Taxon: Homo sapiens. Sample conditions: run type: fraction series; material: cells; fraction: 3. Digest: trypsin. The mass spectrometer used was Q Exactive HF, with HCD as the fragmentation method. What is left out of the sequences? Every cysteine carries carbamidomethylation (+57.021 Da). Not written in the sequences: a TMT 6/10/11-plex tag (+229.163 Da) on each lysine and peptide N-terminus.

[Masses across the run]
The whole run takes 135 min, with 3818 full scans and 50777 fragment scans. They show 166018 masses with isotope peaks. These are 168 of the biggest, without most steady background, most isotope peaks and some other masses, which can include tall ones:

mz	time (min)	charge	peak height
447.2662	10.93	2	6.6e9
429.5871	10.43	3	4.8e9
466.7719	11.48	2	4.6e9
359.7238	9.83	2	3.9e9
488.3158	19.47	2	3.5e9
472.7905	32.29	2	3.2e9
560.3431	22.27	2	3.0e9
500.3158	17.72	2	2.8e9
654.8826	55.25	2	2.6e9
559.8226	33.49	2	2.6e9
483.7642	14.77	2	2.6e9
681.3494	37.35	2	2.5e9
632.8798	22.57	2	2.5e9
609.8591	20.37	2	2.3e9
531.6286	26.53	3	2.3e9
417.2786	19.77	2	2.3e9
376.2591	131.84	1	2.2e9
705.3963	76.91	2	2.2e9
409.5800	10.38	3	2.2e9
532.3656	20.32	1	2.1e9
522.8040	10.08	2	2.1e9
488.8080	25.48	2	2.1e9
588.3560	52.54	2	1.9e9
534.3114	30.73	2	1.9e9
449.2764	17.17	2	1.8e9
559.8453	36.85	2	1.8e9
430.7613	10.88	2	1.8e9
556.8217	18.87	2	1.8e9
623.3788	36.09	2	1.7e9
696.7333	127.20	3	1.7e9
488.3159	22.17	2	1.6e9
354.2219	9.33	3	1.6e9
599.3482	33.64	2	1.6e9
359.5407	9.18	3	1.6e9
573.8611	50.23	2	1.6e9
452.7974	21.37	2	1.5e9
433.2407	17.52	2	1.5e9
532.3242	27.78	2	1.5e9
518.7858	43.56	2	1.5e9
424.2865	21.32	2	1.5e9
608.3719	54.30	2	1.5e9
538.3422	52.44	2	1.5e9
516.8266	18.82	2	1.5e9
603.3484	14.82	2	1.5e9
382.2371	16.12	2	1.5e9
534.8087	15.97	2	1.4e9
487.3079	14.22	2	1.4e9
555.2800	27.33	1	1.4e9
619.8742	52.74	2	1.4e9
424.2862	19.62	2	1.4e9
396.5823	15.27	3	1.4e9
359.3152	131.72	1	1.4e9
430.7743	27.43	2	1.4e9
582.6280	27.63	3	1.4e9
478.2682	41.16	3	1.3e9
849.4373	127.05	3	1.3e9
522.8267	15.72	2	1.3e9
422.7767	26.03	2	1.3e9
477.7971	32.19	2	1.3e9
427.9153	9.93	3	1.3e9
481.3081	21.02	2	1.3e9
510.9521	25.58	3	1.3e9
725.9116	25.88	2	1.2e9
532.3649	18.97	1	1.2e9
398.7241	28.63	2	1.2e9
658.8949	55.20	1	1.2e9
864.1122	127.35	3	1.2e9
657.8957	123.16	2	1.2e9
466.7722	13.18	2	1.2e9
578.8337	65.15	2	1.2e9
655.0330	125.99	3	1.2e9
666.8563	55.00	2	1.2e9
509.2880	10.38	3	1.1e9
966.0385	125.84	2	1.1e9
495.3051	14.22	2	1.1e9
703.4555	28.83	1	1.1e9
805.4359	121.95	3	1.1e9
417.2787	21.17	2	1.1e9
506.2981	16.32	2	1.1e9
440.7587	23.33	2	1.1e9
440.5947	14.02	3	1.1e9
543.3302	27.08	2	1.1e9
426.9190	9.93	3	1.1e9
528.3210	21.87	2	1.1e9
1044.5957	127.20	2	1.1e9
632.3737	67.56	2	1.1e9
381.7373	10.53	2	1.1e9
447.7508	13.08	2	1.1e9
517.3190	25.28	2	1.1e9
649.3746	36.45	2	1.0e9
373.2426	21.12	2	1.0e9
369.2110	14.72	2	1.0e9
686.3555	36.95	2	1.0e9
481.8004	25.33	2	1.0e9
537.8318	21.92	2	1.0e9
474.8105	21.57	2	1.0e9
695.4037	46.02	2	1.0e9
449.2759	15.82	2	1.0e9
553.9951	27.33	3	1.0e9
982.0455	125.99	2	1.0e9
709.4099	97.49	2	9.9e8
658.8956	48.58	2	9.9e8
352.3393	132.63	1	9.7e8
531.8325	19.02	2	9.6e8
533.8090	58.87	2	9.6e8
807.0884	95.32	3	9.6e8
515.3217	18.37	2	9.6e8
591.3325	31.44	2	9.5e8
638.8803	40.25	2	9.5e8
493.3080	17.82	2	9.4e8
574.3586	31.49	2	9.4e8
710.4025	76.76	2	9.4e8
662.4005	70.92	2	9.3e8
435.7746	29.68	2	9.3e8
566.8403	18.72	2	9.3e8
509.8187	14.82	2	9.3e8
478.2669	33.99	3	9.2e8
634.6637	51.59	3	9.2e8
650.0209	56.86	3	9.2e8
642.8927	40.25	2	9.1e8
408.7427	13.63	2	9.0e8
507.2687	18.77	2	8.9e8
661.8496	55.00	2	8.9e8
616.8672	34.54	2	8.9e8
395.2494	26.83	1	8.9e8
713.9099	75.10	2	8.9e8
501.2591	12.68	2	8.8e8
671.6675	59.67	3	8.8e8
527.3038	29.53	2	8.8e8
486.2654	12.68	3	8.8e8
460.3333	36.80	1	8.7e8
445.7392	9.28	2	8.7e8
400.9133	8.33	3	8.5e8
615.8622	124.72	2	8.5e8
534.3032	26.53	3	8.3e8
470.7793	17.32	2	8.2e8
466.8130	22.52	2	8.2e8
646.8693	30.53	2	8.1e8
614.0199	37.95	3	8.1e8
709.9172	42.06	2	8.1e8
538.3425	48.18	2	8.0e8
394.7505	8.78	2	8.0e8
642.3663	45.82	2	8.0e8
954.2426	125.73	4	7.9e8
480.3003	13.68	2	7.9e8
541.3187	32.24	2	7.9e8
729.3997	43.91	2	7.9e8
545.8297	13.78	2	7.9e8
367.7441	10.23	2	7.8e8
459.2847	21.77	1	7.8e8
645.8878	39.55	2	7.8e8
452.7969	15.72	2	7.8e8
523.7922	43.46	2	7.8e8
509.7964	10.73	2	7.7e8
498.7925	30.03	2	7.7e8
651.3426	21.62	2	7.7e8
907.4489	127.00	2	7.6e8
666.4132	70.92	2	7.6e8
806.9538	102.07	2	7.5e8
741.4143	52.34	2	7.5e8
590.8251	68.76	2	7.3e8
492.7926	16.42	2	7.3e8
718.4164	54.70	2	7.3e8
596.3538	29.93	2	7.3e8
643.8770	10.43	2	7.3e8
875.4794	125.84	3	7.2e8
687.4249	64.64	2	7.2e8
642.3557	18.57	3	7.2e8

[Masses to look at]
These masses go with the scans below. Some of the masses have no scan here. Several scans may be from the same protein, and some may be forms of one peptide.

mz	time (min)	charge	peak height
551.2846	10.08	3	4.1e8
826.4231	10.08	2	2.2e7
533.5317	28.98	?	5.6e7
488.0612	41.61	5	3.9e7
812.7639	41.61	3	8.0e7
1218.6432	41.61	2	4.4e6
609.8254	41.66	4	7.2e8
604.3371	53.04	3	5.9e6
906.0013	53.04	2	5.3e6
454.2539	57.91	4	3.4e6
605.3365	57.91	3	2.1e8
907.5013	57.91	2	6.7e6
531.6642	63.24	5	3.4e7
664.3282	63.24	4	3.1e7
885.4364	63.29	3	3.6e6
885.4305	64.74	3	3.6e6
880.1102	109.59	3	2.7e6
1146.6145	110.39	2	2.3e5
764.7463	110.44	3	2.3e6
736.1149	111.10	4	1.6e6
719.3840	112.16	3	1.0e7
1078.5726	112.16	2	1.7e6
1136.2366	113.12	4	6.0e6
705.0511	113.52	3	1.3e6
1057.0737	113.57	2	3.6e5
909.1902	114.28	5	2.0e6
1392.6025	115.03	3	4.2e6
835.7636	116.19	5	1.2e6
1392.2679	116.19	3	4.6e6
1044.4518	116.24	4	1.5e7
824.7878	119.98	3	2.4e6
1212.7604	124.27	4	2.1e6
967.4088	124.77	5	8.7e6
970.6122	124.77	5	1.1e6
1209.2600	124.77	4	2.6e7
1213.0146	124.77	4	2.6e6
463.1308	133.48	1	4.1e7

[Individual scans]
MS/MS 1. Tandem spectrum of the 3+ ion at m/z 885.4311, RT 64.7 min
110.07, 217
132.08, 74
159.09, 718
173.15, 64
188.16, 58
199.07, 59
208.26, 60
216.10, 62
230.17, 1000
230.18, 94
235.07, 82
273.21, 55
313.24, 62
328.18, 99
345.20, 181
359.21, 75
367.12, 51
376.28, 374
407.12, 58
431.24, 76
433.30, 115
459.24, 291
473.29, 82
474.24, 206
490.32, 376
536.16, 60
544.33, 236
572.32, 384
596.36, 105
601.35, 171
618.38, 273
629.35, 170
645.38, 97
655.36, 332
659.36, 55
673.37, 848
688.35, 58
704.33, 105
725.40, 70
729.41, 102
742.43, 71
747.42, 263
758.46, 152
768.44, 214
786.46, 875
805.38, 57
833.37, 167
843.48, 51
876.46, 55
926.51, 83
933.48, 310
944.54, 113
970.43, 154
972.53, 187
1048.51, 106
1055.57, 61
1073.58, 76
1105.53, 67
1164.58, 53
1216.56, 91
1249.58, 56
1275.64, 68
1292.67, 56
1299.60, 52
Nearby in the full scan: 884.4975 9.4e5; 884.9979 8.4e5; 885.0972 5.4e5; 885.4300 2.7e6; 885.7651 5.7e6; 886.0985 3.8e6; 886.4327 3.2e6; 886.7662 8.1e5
Sequence: EDTEEHHLRDYFEQYGK
Confidence in the match: good, 90%
Also possible: n/a
Protein: Heterogeneous nuclear ribonucleoprotein A1 (HNRNPA1, P09651) (or a close relative)
Matched peaks: cleaved tag 230.17 | y1 376.28 | H immonium 110.07 | b2 474.24 | b5 833.37 | b6 970.43 | y2 433.30 | y3 596.36 | b4 704.33 | b1 359.21 | a5 805.38

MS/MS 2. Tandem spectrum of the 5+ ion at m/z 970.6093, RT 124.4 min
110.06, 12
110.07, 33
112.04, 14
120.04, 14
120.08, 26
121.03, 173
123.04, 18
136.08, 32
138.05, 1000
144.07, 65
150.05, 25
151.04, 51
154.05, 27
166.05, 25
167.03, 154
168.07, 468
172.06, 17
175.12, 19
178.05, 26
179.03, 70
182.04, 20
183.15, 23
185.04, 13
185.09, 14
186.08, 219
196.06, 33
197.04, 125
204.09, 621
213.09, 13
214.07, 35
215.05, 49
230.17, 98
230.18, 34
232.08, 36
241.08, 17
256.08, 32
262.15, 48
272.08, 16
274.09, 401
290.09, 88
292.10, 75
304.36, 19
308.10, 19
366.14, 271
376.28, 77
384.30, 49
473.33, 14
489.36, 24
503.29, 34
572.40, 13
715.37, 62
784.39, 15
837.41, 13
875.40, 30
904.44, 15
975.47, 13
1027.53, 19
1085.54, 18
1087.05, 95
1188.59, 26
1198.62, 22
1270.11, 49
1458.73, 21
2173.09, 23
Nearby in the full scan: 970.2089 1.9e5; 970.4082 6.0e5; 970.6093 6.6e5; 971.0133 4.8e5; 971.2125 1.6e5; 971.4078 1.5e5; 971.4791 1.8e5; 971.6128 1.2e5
Sequence: LCPDCPLLAPLN(+2876.99)DSR selected as M+2
Confidence in the match: good, 90%
Also possible: n/a
Protein: Alpha-2-HS-glycoprotein (AHSG, P12763, Bos taurus), a common contaminant
Matched peaks: HexNAc fragment 138.05 | HexNAc 204.09 | HexNAc-2H2O 168.07 | NeuAc-H2O 274.09 | HexHexNAc 366.14 | HexNAc-H2O 186.08 | cleaved tag 230.17 | Y1(2+) 1087.05 | NeuGc-H2O 290.09 | NeuAc 292.10 | HexNAc fragment 144.07 | b4 715.37 | y2 262.15 | b2 503.29 | b5 875.40 | Y2(2+) 1188.59 | Y1 2173.09 | b8 1198.62 | NeuGc 308.10 | y1 175.12 | b7 1085.54 | int. PD-28 185.09 | int. PD 213.09

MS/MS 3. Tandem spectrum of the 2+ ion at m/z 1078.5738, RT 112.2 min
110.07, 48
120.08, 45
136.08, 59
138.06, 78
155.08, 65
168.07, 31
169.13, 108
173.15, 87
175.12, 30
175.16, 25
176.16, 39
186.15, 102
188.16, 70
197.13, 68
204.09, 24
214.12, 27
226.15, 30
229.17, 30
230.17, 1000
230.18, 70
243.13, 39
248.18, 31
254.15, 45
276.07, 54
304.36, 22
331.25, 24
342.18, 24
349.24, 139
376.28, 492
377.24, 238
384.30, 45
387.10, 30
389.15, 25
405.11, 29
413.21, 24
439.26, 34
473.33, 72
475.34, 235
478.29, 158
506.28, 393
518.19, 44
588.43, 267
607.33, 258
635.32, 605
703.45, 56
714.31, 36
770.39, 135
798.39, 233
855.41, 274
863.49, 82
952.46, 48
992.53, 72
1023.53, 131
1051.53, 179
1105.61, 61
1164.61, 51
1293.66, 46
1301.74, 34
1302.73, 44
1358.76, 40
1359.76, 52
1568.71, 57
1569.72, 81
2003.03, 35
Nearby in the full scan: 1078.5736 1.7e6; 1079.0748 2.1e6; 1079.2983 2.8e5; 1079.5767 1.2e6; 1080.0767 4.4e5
Sequence: FEEYGPVIECDIVK
Confidence in the match: firm, 99%
Also possible: n/a
Protein: RNA-binding protein 4B (RBM4B, Q9BQ04) (or a close relative)
Matched peaks: cleaved tag 230.17 | b3 635.32 | y1 376.28 | b2 506.28 | b5 855.41 | y3 588.43 | a3 607.33 | b1 377.24 | y2 475.34 | b4 798.39 | b7 1051.53 | a2 478.29 | a1 349.24 | a4 770.39 | a7 1023.53 | int. PV-28 169.13 | y5 863.49 | b11 M+1 1569.72 | y6 992.53 | int. PV 197.13 | int. GP 155.08 | y7 1105.61 | Y immonium 136.08 | b11 1568.71 | y4 703.45 | int. CD 276.07 | y10 M+1 1359.76 | b8 1164.61 | b6 952.46 | b9 1293.66 | int. GPV 254.15 | F immonium 120.08 | int. IECD 518.19 | y9 M+1 1302.73 | y10 1358.76 | int. IE 243.13 | int. PVIECD 714.31 | y9 1301.74 | int. PVIE 439.26 | int. ECD-18 387.10 | int. ECD 405.11 | int. CDI 389.15

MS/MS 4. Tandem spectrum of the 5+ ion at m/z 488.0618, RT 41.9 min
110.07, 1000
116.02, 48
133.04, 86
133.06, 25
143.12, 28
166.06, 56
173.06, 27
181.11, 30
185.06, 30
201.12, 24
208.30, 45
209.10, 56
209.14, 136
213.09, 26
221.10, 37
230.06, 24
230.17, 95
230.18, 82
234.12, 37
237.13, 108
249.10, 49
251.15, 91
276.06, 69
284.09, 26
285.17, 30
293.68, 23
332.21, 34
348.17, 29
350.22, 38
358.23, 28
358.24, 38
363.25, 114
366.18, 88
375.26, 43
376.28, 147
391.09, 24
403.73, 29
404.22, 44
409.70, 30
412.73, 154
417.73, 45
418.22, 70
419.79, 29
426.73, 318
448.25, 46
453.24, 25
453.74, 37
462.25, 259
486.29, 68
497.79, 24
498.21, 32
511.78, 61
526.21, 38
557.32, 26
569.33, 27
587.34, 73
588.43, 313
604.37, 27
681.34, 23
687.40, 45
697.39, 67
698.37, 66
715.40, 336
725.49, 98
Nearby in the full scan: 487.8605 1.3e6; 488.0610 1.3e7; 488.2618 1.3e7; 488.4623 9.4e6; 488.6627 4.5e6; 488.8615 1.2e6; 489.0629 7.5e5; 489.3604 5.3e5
Sequence: QQTQHAVEGDCDIHVLK
Confidence in the match: firm, 99%
Also possible: n/a
Protein: Alpha-2-HS-glycoprotein (AHSG, P12763, Bos taurus), a common contaminant
Matched peaks: H immonium 110.07 | b4 715.40 | b5(2+) 426.73 | y3 588.43 | b6(2+) 462.25 | y1 376.28 | int. HV-28 209.14 | y4(2+) 363.25 | int. HV 237.13 | y4 725.49 | cleaved tag 230.17 | int. IH 251.15 | int. DIH 366.18 | C(cam) immonium 133.04 | b3 587.34 | b5-17(2+) 418.22 | int. DC 276.06 | b2 486.29 | b4-18 697.39 | b4-17 698.37 | b7(2+) 511.78 | int. HA 209.10 | a4 687.40 | b5-18(2+) 417.73 | int. CDIH 526.21 | int. IHV 350.22 | b6-17(2+) 453.74 | int. HA-28 181.11 | y5(2+) 419.79 | b1 358.23 | b3-18 569.33 | int. GD 173.06 | y7(2+) 557.32 | b6-18(2+) 453.24 | int. DCD 391.09

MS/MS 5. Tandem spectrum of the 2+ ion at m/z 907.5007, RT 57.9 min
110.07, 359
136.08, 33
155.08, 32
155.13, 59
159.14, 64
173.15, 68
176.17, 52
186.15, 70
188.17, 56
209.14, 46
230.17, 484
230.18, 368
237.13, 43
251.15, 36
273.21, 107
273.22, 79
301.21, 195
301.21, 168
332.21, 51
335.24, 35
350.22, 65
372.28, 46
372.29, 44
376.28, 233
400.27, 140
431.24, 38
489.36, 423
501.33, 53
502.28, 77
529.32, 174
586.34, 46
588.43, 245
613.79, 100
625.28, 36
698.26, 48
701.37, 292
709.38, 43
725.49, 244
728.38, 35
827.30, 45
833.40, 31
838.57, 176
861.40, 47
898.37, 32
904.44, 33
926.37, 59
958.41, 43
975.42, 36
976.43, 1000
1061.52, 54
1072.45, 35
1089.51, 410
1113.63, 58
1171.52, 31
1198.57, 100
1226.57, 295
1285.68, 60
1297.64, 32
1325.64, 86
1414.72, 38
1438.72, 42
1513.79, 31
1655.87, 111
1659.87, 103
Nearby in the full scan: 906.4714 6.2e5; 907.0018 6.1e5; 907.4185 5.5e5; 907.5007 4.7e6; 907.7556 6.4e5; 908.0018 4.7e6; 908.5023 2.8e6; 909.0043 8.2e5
Compared with scan 4, this peptide measures about 622.29 Da lighter. Shared peaks include scan 4's y1, y3 and y4.
Sequence: AVEGDCDIHVLK
Confidence in the match: firm, 99%
Also possible: n/a
Protein: Alpha-2-HS-glycoprotein (AHSG, P12763, Bos taurus), a common contaminant
Matched peaks: b7 976.43 | cleaved tag 230.17 | y2 489.36 | b8 1089.51 | H immonium 110.07 | b9 1226.57 | b5 701.37 | y3 588.43 | y4 725.49 | y1 376.28 | b1 301.21 | y5 838.57 | b3 529.32 | b2 400.27 | a1 273.21 | b9(2+) 613.79 | a9 1198.57 | b10 1325.64 | int. IHV 350.22 | y9 1285.68 | y7 1113.63 | a8 1061.52 | a3 501.33 | b6 861.40 | int. HV-28 209.14 | b4 586.34 | a2 372.28 | b7-18 958.41 | int. HV 237.13 | b11 1438.72 | y10 1414.72 | int. IH 251.15 | a10 1297.64 | a6 833.40 | y11 1513.79

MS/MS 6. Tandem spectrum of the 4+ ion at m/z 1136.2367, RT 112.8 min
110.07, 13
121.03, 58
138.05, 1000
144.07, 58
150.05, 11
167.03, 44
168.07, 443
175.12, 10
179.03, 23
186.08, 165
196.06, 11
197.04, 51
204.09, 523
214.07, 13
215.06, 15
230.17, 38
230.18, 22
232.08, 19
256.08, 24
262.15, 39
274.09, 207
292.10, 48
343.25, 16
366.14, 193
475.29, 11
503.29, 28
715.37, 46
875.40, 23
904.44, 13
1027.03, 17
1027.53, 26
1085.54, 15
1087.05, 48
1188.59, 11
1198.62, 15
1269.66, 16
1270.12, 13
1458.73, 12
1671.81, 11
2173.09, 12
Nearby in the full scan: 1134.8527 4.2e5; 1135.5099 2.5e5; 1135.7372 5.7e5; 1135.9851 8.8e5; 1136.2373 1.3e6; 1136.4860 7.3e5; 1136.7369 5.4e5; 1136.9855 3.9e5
Sequence: LCPDCPLLAPLN(+2569.90)DSR selected as M+2
Confidence in the match: good, 90%
Also possible: n/a
Protein: Alpha-2-HS-glycoprotein (AHSG, P12763, Bos taurus), a common contaminant
Matched peaks: HexNAc fragment 138.05 | HexNAc 204.09 | HexNAc-2H2O 168.07 | NeuAc-H2O 274.09 | HexHexNAc 366.14 | HexNAc-H2O 186.08 | HexNAc fragment 144.07 | Y1(2+) 1087.05 | NeuAc 292.10 | b4 715.37 | y2 262.15 | cleaved tag 230.17 | b2 503.29 | b5 875.40 | b1 343.25 | b9 1269.66 | b8 1198.62 | b7 1085.54 | Y1 2173.09 | Y2(2+) 1188.59 | a2 475.29 | y1 175.12

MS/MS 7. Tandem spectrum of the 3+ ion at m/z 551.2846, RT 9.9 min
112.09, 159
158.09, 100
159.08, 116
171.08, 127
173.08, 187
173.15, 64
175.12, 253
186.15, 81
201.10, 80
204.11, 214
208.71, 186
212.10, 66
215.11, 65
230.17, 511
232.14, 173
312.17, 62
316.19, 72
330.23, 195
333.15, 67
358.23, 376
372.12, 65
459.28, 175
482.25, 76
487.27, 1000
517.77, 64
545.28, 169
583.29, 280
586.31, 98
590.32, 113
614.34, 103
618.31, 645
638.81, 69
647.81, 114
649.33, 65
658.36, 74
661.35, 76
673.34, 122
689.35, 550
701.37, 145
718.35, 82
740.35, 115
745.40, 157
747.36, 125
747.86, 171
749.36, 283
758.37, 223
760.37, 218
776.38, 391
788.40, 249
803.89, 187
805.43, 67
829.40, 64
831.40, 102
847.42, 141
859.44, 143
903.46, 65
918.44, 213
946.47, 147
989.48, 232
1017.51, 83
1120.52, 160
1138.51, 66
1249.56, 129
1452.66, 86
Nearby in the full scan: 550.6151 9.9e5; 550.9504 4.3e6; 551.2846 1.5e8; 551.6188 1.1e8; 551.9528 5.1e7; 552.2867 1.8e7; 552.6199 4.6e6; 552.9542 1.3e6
Sequence: QEMASASSSQR(+28.03)GR
Confidence in the match: good, 85%
Also possible: n/a
Protein: Heterogeneous nuclear ribonucleoprotein A1 (HNRNPA1, P09651) (or a close relative)
Matched peaks: b2 487.27 | b3 618.31 | b4 689.35 | cleaved tag 230.17 | b5 776.38 | b1 358.23 | y11(2+) 583.29 | y1 175.12 | y7-17 788.40 | b5-18 758.37 | a1 330.23 | a2 459.28 | y2 232.14 | precursor-18(3+) 545.28 | R-17 immonium 112.09 | y9-17 946.47 | y6-17 701.37 | y8-17 859.44 | b6 847.42 | int. AS 159.08 | y12(2+) 647.81 | a3 590.32 | y5-17 614.34 | y1-17 158.09 | y10-17 1017.51 | a4 661.35 | y9(2+) 482.25 | y5(2+) 316.19 | y12-18(2+) 638.81 | y7 805.43 | y2-17 215.11 | b6-18 829.40 | y10(2+) 517.77

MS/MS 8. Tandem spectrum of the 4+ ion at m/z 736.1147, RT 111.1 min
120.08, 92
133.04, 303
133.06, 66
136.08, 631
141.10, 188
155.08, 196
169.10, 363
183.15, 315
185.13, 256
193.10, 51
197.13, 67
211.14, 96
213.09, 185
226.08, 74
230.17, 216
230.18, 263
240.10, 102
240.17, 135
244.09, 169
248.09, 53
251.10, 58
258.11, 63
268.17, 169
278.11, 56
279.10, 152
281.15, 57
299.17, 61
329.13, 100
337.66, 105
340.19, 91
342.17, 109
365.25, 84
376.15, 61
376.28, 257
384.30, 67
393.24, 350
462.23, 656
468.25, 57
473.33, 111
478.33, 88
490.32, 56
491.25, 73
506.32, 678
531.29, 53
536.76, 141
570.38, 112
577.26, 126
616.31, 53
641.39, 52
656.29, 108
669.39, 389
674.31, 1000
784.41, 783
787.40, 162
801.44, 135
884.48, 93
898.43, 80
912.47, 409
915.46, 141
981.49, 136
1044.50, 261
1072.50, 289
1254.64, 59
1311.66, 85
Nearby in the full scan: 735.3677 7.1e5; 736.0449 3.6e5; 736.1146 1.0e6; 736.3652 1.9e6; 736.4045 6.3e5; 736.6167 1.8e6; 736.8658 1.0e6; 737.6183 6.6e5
Sequence: unassigned

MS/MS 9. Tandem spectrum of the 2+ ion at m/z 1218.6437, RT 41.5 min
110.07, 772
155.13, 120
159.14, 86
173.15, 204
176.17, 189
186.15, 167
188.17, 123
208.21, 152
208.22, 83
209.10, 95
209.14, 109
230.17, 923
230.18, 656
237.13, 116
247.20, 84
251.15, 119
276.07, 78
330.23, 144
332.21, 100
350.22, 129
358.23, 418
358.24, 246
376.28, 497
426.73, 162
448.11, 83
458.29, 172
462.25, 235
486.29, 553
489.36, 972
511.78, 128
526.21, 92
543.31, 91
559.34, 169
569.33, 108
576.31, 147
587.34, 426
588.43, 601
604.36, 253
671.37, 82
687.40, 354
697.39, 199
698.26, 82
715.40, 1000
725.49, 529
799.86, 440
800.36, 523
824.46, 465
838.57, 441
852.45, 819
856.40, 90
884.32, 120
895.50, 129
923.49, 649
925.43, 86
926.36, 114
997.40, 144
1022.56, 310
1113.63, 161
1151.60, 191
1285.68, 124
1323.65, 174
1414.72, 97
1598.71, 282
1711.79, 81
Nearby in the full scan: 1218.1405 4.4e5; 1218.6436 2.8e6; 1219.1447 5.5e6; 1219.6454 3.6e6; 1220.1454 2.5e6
Same neutral mass as scan 4, in a different charge state and at about the same time. The peaks in common include that scan's b1, b2, b3, b4, y1, y3 and y4.
Sequence: QQTQHAVEGDCDIHVLK
Confidence in the match: firm, 99%
Also possible: n/a
Protein: Alpha-2-HS-glycoprotein (AHSG, P12763, Bos taurus), a common contaminant
Matched peaks: b4 715.40 | y2 489.36 | cleaved tag 230.17 | b5 852.45 | H immonium 110.07 | b6 923.49 | y3 588.43 | b2 486.29 | y4 725.49 | b12(2+) M+1 800.36 | y1 376.28 | a5 824.46 | y5 838.57 | b12(2+) 799.86 | b3 587.34 | b1 358.23 | a4 687.40 | b7 1022.56 | b12 1598.71 | b4-18 697.39 | b8 1151.60 | b10 1323.65 | a2 458.29 | a3 559.34 | y7 1113.63 | b8(2+) 576.31 | a1 330.23 | int. IHV 350.22 | a6 895.50 | y9 1285.68 | int. IH 251.15 | int. HV 237.13 | int. HV-28 209.14 | b3-18 569.33 | y10 1414.72 | int. HA 209.10 | int. CDIH 526.21 | b13(2+) 856.40 | int. GDCD 448.11 | b13 1711.79 | int. DC 276.07

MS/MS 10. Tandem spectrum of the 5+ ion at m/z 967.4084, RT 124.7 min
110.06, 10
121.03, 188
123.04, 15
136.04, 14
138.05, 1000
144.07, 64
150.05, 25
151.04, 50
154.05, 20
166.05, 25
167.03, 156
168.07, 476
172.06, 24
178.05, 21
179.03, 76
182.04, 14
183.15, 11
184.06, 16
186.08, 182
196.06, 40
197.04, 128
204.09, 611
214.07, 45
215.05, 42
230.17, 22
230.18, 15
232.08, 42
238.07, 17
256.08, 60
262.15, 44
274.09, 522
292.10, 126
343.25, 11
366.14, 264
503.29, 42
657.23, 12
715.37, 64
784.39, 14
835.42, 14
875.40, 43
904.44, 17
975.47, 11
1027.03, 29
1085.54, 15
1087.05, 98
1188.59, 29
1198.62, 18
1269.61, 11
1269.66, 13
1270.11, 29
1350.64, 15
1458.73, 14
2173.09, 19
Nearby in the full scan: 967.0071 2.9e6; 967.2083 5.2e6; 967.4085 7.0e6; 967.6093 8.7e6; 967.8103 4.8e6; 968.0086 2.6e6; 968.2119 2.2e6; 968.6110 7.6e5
Sequence: LCPDCPLLAPLN(+2861.00)DSR selected as M+2
Confidence in the match: good, 90%
Also possible: n/a
Protein: Alpha-2-HS-glycoprotein (AHSG, P12763, Bos taurus), a common contaminant
Matched peaks: HexNAc fragment 138.05 | HexNAc 204.09 | NeuAc-H2O 274.09 | HexNAc-2H2O 168.07 | HexHexNAc 366.14 | HexNAc-H2O 186.08 | NeuAc 292.10 | Y1(2+) 1087.05 | HexNAc fragment 144.07 | b4 715.37 | y2 262.15 | b5 875.40 | b2 503.29 | Y3(2+) M+1 1270.11 | Y2(2+) 1188.59 | cleaved tag 230.17 | Y1 2173.09 | b8 1198.62 | Y4(2+) 1350.64 | b7 1085.54 | b9 1269.66 | HexHexNAcNeuAc 657.23 | b1 343.25 | Y3(2+) 1269.61

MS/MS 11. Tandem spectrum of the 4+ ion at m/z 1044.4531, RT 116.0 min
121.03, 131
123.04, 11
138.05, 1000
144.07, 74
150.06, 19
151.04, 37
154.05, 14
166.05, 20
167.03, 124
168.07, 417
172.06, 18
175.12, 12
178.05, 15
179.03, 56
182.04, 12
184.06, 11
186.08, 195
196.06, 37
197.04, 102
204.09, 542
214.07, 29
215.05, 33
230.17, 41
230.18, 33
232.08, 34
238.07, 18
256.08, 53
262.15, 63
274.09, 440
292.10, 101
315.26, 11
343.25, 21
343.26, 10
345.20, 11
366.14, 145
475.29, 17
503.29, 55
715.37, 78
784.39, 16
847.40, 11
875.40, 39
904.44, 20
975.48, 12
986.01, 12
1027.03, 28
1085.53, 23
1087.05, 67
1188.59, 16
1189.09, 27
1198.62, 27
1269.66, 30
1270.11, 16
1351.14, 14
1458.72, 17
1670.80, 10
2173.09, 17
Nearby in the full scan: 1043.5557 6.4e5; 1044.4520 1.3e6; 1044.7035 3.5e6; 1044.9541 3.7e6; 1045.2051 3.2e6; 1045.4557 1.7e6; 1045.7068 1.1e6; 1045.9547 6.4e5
Sequence: LCPDCPLLAPLN(+2204.77)DSR
Confidence in the match: good, 90%
Also possible: n/a
Protein: Alpha-2-HS-glycoprotein (AHSG, P12763, Bos taurus), a common contaminant
Matched peaks: HexNAc fragment 138.05 | HexNAc 204.09 | NeuAc-H2O 274.09 | HexNAc-2H2O 168.07 | HexNAc-H2O 186.08 | HexHexNAc 366.14 | NeuAc 292.10 | b4 715.37 | HexNAc fragment 144.07 | Y1(2+) 1087.05 | y2 262.15 | b2 503.29 | cleaved tag 230.17 | b5 875.40 | b9 1269.66 | Y2(2+) M+1 1189.09 | b8 1198.62 | b7 1085.53 | b1 343.25 | Y1 2173.09 | a2 475.29 | Y2(2+) 1188.59 | y1 175.12 | a5 847.40 | a1 315.26

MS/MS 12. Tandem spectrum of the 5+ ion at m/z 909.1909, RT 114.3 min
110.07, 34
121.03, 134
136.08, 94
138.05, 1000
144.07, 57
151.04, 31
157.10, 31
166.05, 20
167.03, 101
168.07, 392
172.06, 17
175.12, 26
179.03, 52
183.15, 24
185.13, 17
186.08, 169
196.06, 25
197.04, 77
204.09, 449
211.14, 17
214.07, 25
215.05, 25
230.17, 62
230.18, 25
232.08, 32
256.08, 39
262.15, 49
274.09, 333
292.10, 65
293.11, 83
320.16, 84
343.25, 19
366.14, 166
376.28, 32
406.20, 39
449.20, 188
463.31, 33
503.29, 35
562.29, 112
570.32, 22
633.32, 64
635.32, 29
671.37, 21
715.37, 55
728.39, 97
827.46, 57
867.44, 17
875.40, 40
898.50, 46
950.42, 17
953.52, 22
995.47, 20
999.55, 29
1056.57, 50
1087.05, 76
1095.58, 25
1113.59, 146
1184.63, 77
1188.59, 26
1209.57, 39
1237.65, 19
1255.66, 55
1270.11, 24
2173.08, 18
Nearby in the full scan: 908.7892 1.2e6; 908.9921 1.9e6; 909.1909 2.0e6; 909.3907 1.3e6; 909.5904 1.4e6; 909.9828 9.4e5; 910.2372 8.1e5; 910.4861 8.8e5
Sequence: LCPDCPLLAPLN(+2569.90)DSR selected as M+2
Confidence in the match: good, 90%
Also possible: n/a
Protein: Alpha-2-HS-glycoprotein (AHSG, P12763, Bos taurus), a common contaminant
Matched peaks: HexNAc fragment 138.05 | HexNAc 204.09 | HexNAc-2H2O 168.07 | NeuAc-H2O 274.09 | HexNAc-H2O 186.08 | HexHexNAc 366.14 | Y1(2+) 1087.05 | NeuAc 292.10 | cleaved tag 230.17 | HexNAc fragment 144.07 | y11 1255.66 | b4 715.37 | y2 262.15 | b5 875.40 | b2 503.29 | Y3(4+) 635.32 | y1 175.12 | Y2(2+) 1188.59 | int. PL-28 183.15 | b1 343.25 | y11-18 1237.65 | Y1 2173.08 | int. LA 185.13 | int. PL 211.14

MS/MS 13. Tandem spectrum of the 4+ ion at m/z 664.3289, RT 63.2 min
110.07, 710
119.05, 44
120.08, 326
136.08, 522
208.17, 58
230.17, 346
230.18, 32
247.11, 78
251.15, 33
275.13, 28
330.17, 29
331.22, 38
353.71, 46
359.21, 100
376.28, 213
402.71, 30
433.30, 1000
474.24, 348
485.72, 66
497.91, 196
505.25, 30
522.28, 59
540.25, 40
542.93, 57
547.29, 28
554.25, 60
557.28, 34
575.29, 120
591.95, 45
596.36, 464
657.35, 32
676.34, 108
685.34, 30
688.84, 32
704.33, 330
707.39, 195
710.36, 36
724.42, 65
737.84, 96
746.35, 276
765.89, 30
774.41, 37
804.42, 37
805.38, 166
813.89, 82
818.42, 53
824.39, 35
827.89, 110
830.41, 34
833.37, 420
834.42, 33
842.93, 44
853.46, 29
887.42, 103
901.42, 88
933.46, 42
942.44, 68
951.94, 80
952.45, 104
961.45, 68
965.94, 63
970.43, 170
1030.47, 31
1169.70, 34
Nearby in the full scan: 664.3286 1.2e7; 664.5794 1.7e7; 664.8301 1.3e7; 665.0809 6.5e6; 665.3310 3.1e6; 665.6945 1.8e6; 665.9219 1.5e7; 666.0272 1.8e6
The same neutral mass as scan 1, at another charge, but 2 min earlier. Shared peaks include that scan's b1, b2, b4, b5, b6, y1, y2 and y3.
Sequence: EDTEEHHLRDYFEQYGK
Confidence in the match: firm, 99%
Also possible: n/a
Protein: Heterogeneous nuclear ribonucleoprotein A1 (HNRNPA1, P09651) (or a close relative)
Matched peaks: y2 433.30 | H immonium 110.07 | Y immonium 136.08 | y3 596.36 | b5 833.37 | b2 474.24 | cleaved tag 230.17 | b4 704.33 | F immonium 120.08 | b10(2+) 746.35 | y1 376.28 | b10(3+) 497.91 | y4-17 707.39 | b6 970.43 | a5 805.38 | b3 575.29 | b11(2+) 827.89 | a4 676.34 | b1 359.21 | b10-17(2+) 737.84 | b12(2+) 901.42 | a6 942.44 | b6(2+) 485.72 | y4 724.42 | b13(2+) 965.94 | b7(2+) 554.25 | int. HLRD 522.28 | y11(2+) 842.93 | a1 331.22 | y10(2+) 774.41 | b3-18 557.28 | int. HL 251.15 | y11-17(2+) 834.42 | b9(2+) 688.84 | y10-17(2+) 765.89 | y5 853.46 | int. HH 275.13 | a3 547.29

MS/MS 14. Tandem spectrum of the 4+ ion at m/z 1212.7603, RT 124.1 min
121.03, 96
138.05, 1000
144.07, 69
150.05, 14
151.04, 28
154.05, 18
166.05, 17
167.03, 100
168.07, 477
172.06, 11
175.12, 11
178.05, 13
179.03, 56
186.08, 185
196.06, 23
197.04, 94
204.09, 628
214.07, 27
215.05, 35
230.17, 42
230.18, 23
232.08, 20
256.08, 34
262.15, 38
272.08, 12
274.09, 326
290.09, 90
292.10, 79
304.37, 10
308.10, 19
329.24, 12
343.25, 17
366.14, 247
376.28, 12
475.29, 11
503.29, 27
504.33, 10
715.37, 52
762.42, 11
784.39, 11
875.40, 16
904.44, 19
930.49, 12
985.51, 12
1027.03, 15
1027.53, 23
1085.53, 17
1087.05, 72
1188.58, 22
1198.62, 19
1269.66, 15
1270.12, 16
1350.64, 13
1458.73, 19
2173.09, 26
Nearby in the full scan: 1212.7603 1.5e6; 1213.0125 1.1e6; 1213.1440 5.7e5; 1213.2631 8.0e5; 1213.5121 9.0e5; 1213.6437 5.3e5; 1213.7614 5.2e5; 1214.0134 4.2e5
Sequence: LCPDCPLLAPLN(+2876.99)DSR selected as M+1
Confidence in the match: good, 90%
Also possible: n/a
Protein: Alpha-2-HS-glycoprotein (AHSG, P12763, Bos taurus), a common contaminant
Matched peaks: HexNAc fragment 138.05 | HexNAc 204.09 | HexNAc-2H2O 168.07 | NeuAc-H2O 274.09 | HexHexNAc 366.14 | HexNAc-H2O 186.08 | NeuGc-H2O 290.09 | NeuAc 292.10 | Y1(2+) 1087.05 | HexNAc fragment 144.07 | b4 715.37 | cleaved tag 230.17 | y2 262.15 | b2 503.29 | Y1 2173.09 | Y2(2+) 1188.58 | NeuGc 308.10 | b8 1198.62 | b7 1085.53 | b1 343.25 | b5 875.40 | b9 1269.66 | Y4(2+) 1350.64 | Y0(2+) 985.51 | a2 475.29 | y1 175.12

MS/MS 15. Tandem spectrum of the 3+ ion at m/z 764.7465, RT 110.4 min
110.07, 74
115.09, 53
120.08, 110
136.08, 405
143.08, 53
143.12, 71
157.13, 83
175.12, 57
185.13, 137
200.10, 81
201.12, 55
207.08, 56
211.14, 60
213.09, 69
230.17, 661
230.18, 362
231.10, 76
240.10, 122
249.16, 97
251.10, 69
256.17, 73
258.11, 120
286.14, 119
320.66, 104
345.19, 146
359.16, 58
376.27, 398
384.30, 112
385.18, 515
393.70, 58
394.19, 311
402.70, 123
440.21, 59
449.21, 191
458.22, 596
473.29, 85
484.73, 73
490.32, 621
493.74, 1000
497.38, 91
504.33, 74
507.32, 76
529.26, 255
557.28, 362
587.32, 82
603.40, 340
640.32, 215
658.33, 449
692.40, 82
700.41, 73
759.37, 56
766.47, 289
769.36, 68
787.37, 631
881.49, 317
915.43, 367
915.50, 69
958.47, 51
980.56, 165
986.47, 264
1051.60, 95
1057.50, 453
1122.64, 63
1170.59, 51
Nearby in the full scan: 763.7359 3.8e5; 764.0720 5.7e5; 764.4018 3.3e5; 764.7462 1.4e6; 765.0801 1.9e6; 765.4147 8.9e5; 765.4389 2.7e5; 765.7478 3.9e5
Sequence: DPDTEQAALAAVDYINK
Confidence in the match: firm, 99%
Also possible: n/a
Protein: Alpha-2-HS-glycoprotein (AHSG, P12763, Bos taurus), a common contaminant
Matched peaks: cleaved tag 230.17 | b5 787.37 | y2 490.32 | b8 1057.50 | b4 658.33 | Y immonium 136.08 | y1 376.27 | b6 915.43 | b3 557.28 | y3 603.40 | y5 881.49 | y4 766.47 | b7 986.47 | b4-18 640.32 | y6 980.56 | b1 345.19 | int. AL 185.13 | int. EQ-18 240.10 | int. EQ 258.11 | int. AVD 286.14 | y7 1051.60 | y2-17 473.29 | int. AL-28 157.13 | int. QA 200.10 | int. TE 231.10 | int. AAL 256.17 | int. PD 213.09 | b5-18 769.36 | y8 1122.64 | int. TEQ 359.16 | a5 759.37 | int. AA 143.08 | int. AA-28 115.09 | b9 1170.59 | a7 958.47

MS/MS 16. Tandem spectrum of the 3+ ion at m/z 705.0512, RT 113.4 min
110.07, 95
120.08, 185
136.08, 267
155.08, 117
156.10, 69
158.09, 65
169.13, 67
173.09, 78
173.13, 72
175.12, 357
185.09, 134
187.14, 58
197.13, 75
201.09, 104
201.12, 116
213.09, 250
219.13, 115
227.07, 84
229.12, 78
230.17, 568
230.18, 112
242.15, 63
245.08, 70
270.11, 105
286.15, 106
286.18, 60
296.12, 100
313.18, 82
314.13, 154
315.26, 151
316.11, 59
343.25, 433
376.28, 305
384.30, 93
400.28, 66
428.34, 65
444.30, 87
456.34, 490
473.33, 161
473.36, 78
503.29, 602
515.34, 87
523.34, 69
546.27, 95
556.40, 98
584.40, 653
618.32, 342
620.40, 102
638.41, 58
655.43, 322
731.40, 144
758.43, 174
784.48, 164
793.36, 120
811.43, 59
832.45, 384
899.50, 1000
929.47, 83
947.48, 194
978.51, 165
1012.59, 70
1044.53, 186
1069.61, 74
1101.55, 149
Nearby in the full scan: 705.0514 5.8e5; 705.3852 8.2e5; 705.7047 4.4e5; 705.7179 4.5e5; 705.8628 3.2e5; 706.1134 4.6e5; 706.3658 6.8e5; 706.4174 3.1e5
Sequence: LLQAEDLGPDTLDSLQR
Confidence in the match: firm, 99%
Also possible: n/a
Protein: AP-5 complex subunit zeta-1 (AP5Z1, O43299)
Matched peaks: b6 899.50 | b3 584.40 | y4 503.29 | cleaved tag 230.17 | b2 456.34 | b1 343.25 | y7 832.45 | y1 175.12 | y5 618.32 | b4 655.43 | int. PD 213.09 | y8 947.48 | y9 1044.53 | b5 784.48 | int. PDT 314.13 | a1 315.26 | y10 1101.55 | y6 731.40 | int. PD-28 185.09 | int. GP 155.08 | int. SL 201.12 | y2-17 286.15 | int. GPD 270.11 | int. AE 201.09 | int. PDT-18 296.12 | a3 556.40 | int. ED-18 227.07 | y8-18 929.47 | int. AE-28 173.09 | int. DL 229.12 | b8 1069.61 | int. SL-28 173.13 | int. ED 245.08 | b7 1012.59 | y1-17 158.09 | a2 428.34 | int. LQ 242.15 | int. AED 316.11 | b4-17 638.41

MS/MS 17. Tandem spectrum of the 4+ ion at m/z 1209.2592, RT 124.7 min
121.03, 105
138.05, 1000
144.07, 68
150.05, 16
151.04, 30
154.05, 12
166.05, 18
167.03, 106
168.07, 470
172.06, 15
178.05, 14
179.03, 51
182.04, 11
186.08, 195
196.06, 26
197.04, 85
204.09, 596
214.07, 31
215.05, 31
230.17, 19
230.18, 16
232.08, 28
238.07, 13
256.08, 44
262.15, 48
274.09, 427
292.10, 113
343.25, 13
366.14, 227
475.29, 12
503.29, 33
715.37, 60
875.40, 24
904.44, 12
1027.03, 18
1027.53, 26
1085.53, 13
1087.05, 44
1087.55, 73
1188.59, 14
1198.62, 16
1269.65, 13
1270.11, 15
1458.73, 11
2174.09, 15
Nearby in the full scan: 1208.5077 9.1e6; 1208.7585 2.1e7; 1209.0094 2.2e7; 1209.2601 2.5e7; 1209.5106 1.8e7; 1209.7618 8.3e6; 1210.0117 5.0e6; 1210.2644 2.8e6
Sequence: LCPDCPLLAPLNDSR, glycosylated (about 2864 Da of glycan, composition uncertain)
Confidence in the match: good, 90%
Also possible: n/a
Protein: Alpha-2-HS-glycoprotein (AHSG, P12763, Bos taurus), a common contaminant
Matched peaks: HexNAc fragment 138.05 | HexNAc 204.09 | HexNAc-2H2O 168.07 | HexHexNAc 366.14 | HexNAc-H2O 186.08 | Y1(2+) M+1 1087.55 | HexNAc fragment 144.07 | b4 715.37 | y2 262.15 | Y1(2+) 1087.05 | b2 503.29 | b5 875.40 | cleaved tag 230.17 | b8 1198.62 | Y2(2+) 1188.59 | b1 343.25 | b9 1269.65 | b7 1085.53 | a2 475.29

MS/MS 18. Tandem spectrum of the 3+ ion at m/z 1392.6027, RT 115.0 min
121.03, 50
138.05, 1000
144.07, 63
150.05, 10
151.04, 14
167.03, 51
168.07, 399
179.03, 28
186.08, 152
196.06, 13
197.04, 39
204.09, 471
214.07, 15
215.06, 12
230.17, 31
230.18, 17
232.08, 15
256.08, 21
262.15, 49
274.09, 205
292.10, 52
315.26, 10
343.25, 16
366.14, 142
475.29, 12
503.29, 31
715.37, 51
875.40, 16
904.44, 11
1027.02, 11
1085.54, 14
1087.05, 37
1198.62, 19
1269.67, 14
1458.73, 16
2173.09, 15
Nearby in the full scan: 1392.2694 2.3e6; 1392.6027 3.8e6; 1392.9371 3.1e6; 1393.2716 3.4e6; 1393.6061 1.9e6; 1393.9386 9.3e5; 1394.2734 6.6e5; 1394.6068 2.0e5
Sequence: unidentified

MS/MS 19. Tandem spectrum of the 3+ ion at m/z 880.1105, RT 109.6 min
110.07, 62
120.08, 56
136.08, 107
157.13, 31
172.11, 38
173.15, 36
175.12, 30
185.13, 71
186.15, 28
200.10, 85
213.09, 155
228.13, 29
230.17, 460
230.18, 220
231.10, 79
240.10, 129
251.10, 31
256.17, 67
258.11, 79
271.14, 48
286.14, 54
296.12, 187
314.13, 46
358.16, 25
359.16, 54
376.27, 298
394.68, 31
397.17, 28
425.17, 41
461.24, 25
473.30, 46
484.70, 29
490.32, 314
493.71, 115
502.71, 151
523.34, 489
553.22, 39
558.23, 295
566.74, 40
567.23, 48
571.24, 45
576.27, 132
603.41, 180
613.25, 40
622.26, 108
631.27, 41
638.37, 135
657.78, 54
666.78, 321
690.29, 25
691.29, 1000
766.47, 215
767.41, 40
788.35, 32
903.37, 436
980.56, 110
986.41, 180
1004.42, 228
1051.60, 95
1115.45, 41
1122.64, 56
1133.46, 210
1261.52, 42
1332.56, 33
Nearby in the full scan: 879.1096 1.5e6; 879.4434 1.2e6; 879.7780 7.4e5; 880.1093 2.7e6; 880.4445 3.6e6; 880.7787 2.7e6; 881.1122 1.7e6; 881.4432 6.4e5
Against scan 15, the neutral mass is about 346.09 Da heavier. Recurring here: scan 15's y1, y2, y3, y4, y6, y7 and y8. Shifted by that mass: that scan's b1 to 691.29 (b4 here), b3 to 903.37 (b6 here), b4 to 1004.42 (b7 here), b5 to 1133.46 (b8 here), b6 to 1261.52 (b9 here).
Sequence: ACDDPDTEQAALAAVDYINK
Confidence in the match: firm, 99%
Also possible: n/a
Protein: Alpha-2-HS-glycoprotein (AHSG, P12763, Bos taurus), a common contaminant
Matched peaks: b4 691.29 | cleaved tag 230.17 | b6 903.37 | y2 490.32 | y1 376.27 | b7 1004.42 | y4 766.47 | b8 1133.46 | int. PDT-18 296.12 | y3 603.41 | b7-18 986.41 | int. DP 213.09 | b3 576.27 | int. EQ-18 240.10 | y6 980.56 | Y immonium 136.08 | y7 1051.60 | int. QA 200.10 | int. EQ 258.11 | int. TE 231.10 | int. AL 185.13 | int. AAL 256.17 | y8 1122.64 | int. TEQ 359.16 | int. AVD 286.14 | int. QAA 271.14 | y2-17 473.30 | int. PDT 314.13 | int. PDTEQ 571.24 | b9 1261.52 | b8-18 1115.45 | int. QA-28 172.11 | b10 1332.56 | b5 788.35 | int. AL-28 157.13 | int. IN 228.13 | b2 461.24

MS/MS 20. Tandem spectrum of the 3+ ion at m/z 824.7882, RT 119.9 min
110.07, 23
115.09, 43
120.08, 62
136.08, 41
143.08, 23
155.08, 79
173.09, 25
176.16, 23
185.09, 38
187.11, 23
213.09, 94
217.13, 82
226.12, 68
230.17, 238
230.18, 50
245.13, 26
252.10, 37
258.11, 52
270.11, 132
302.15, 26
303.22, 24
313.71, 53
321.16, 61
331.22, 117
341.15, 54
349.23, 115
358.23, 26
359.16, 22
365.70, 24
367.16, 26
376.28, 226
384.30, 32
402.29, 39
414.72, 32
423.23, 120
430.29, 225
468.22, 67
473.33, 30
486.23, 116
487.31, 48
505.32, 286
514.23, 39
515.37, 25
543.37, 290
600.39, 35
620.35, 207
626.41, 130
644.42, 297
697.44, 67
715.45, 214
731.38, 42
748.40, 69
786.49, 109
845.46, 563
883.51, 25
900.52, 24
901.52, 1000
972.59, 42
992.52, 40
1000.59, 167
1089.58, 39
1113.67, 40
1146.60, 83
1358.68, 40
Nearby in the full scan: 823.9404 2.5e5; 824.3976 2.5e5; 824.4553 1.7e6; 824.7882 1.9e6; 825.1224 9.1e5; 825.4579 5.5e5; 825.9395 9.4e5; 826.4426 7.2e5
Sequence: none found

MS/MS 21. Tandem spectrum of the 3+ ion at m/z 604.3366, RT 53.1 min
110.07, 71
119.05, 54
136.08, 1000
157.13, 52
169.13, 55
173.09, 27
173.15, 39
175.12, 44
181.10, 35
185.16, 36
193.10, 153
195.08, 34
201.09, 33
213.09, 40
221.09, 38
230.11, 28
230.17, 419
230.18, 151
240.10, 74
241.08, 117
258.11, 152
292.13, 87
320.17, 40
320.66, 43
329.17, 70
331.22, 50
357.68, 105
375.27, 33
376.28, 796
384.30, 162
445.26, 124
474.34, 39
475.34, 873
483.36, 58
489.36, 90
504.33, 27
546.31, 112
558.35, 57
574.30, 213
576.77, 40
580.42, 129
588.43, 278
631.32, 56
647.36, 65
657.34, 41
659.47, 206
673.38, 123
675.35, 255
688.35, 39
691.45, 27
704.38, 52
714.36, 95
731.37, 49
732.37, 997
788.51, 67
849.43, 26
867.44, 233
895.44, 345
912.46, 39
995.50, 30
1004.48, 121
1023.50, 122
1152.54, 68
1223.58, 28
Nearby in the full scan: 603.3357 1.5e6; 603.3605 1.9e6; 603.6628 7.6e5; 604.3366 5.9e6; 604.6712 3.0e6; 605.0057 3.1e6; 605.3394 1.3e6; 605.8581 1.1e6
Sequence: TNETGYQEAIVK
Confidence in the match: firm, 99%
Also possible: n/a
Protein: Calcium uptake protein 2, mitochondrial (MICU2, Q8IYU8)
Matched peaks: Y immonium 136.08 | b5 732.37 | y2 475.34 | y1 376.28 | cleaved tag 230.17 | b6 895.44 | y3 588.43 | b4 675.35 | a6 867.44 | b3 574.30 | y4 659.47 | int. GY-28 193.10 | int. QE 258.11 | b2 445.26 | b7 1023.50 | a3 546.31 | b5-18 714.36 | int. YQ 292.13 | int. QE-18 240.10 | b8 1152.54 | y5 788.51 | a4 647.36 | a5 704.38 | b1 331.22 | b4-18 657.34 | int. GY 221.09 | int. EA 201.09 | a7 995.50 | int. QE-28 230.11 | b9 1223.58 | int. EA-28 173.09

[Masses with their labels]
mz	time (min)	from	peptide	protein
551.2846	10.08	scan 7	QEMASASSSQR(+28.03)GR	HNRNPA1 (or a close relative)
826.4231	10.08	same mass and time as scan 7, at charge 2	QEMASASSSQR(+28.03)GR	HNRNPA1 (or a close relative)
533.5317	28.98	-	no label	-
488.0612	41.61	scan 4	QQTQHAVEGDCDIHVLK	AHSG of Bos taurus, a contaminant
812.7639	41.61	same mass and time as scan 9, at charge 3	QQTQHAVEGDCDIHVLK	AHSG of Bos taurus, a contaminant
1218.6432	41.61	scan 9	QQTQHAVEGDCDIHVLK	AHSG of Bos taurus, a contaminant
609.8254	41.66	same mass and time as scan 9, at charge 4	QQTQHAVEGDCDIHVLK	AHSG of Bos taurus, a contaminant
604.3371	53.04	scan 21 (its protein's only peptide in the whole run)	TNETGYQEAIVK	MICU2 (rests on one peptide)
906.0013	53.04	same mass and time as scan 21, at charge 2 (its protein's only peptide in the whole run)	TNETGYQEAIVK	MICU2 (rests on one peptide)
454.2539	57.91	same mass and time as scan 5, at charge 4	AVEGDCDIHVLK	AHSG of Bos taurus, a contaminant
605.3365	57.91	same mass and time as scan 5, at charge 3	AVEGDCDIHVLK	AHSG of Bos taurus, a contaminant
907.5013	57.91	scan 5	AVEGDCDIHVLK	AHSG of Bos taurus, a contaminant
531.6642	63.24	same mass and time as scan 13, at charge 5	EDTEEHHLRDYFEQYGK	HNRNPA1 (or a close relative)
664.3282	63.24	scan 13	EDTEEHHLRDYFEQYGK	HNRNPA1 (or a close relative)
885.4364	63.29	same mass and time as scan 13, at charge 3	EDTEEHHLRDYFEQYGK	HNRNPA1 (or a close relative)
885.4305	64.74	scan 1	EDTEEHHLRDYFEQYGK	HNRNPA1 (or a close relative)
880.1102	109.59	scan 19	ACDDPDTEQAALAAVDYINK	AHSG of Bos taurus, a contaminant
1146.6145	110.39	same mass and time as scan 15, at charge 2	DPDTEQAALAAVDYINK	AHSG of Bos taurus, a contaminant
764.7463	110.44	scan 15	DPDTEQAALAAVDYINK	AHSG of Bos taurus, a contaminant
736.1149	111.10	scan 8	no label	-
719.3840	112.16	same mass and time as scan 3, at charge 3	FEEYGPVIECDIVK	RBM4B (or a close relative)
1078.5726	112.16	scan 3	FEEYGPVIECDIVK	RBM4B (or a close relative)
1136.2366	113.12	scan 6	LCPDCPLLAPLN(+2569.90)DSR selected as M+2	AHSG of Bos taurus, a contaminant
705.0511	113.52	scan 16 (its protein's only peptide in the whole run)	LLQAEDLGPDTLDSLQR	AP5Z1 (rests on one peptide)
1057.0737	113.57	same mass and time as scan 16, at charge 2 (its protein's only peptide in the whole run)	LLQAEDLGPDTLDSLQR	AP5Z1 (rests on one peptide)
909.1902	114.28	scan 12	LCPDCPLLAPLN(+2569.90)DSR selected as M+2	AHSG of Bos taurus, a contaminant
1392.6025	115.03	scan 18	no label	-
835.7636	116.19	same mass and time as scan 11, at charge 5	LCPDCPLLAPLN(+2204.77)DSR	AHSG of Bos taurus, a contaminant
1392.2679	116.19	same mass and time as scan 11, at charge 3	LCPDCPLLAPLN(+2204.77)DSR	AHSG of Bos taurus, a contaminant
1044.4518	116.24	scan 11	LCPDCPLLAPLN(+2204.77)DSR	AHSG of Bos taurus, a contaminant
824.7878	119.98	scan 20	no label	-
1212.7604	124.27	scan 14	LCPDCPLLAPLN(+2876.99)DSR selected as M+1	AHSG of Bos taurus, a contaminant
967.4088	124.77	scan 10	LCPDCPLLAPLN(+2861.00)DSR selected as M+2	AHSG of Bos taurus, a contaminant
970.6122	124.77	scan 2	LCPDCPLLAPLN(+2876.99)DSR selected as M+2	AHSG of Bos taurus, a contaminant
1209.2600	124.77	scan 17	LCPDCPLLAPLNDSR, glycosylated (about 2864 Da of glycan, composition uncertain)	AHSG of Bos taurus, a contaminant
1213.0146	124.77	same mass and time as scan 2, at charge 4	LCPDCPLLAPLN(+2876.99)DSR selected as M+2	AHSG of Bos taurus, a contaminant
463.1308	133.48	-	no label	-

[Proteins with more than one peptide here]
- Scans 1, 7 and 13: 2 peptides of Heterogeneous nuclear ribonucleoprotein A1 (HNRNPA1, P09651). These scans cover residues 114-130 and 184-196 of its 372 residues. Each could also come from a close relative.
- Scans 2, 4, 5, 6, 9, 10, 11, 12, 14, 15, 17 and 19: 5 peptides of Alpha-2-HS-glycoprotein (AHSG, P12763, Bos taurus), a common contaminant. These scans cover residues 31-50, 104-120 and 145-159 of its 359 residues.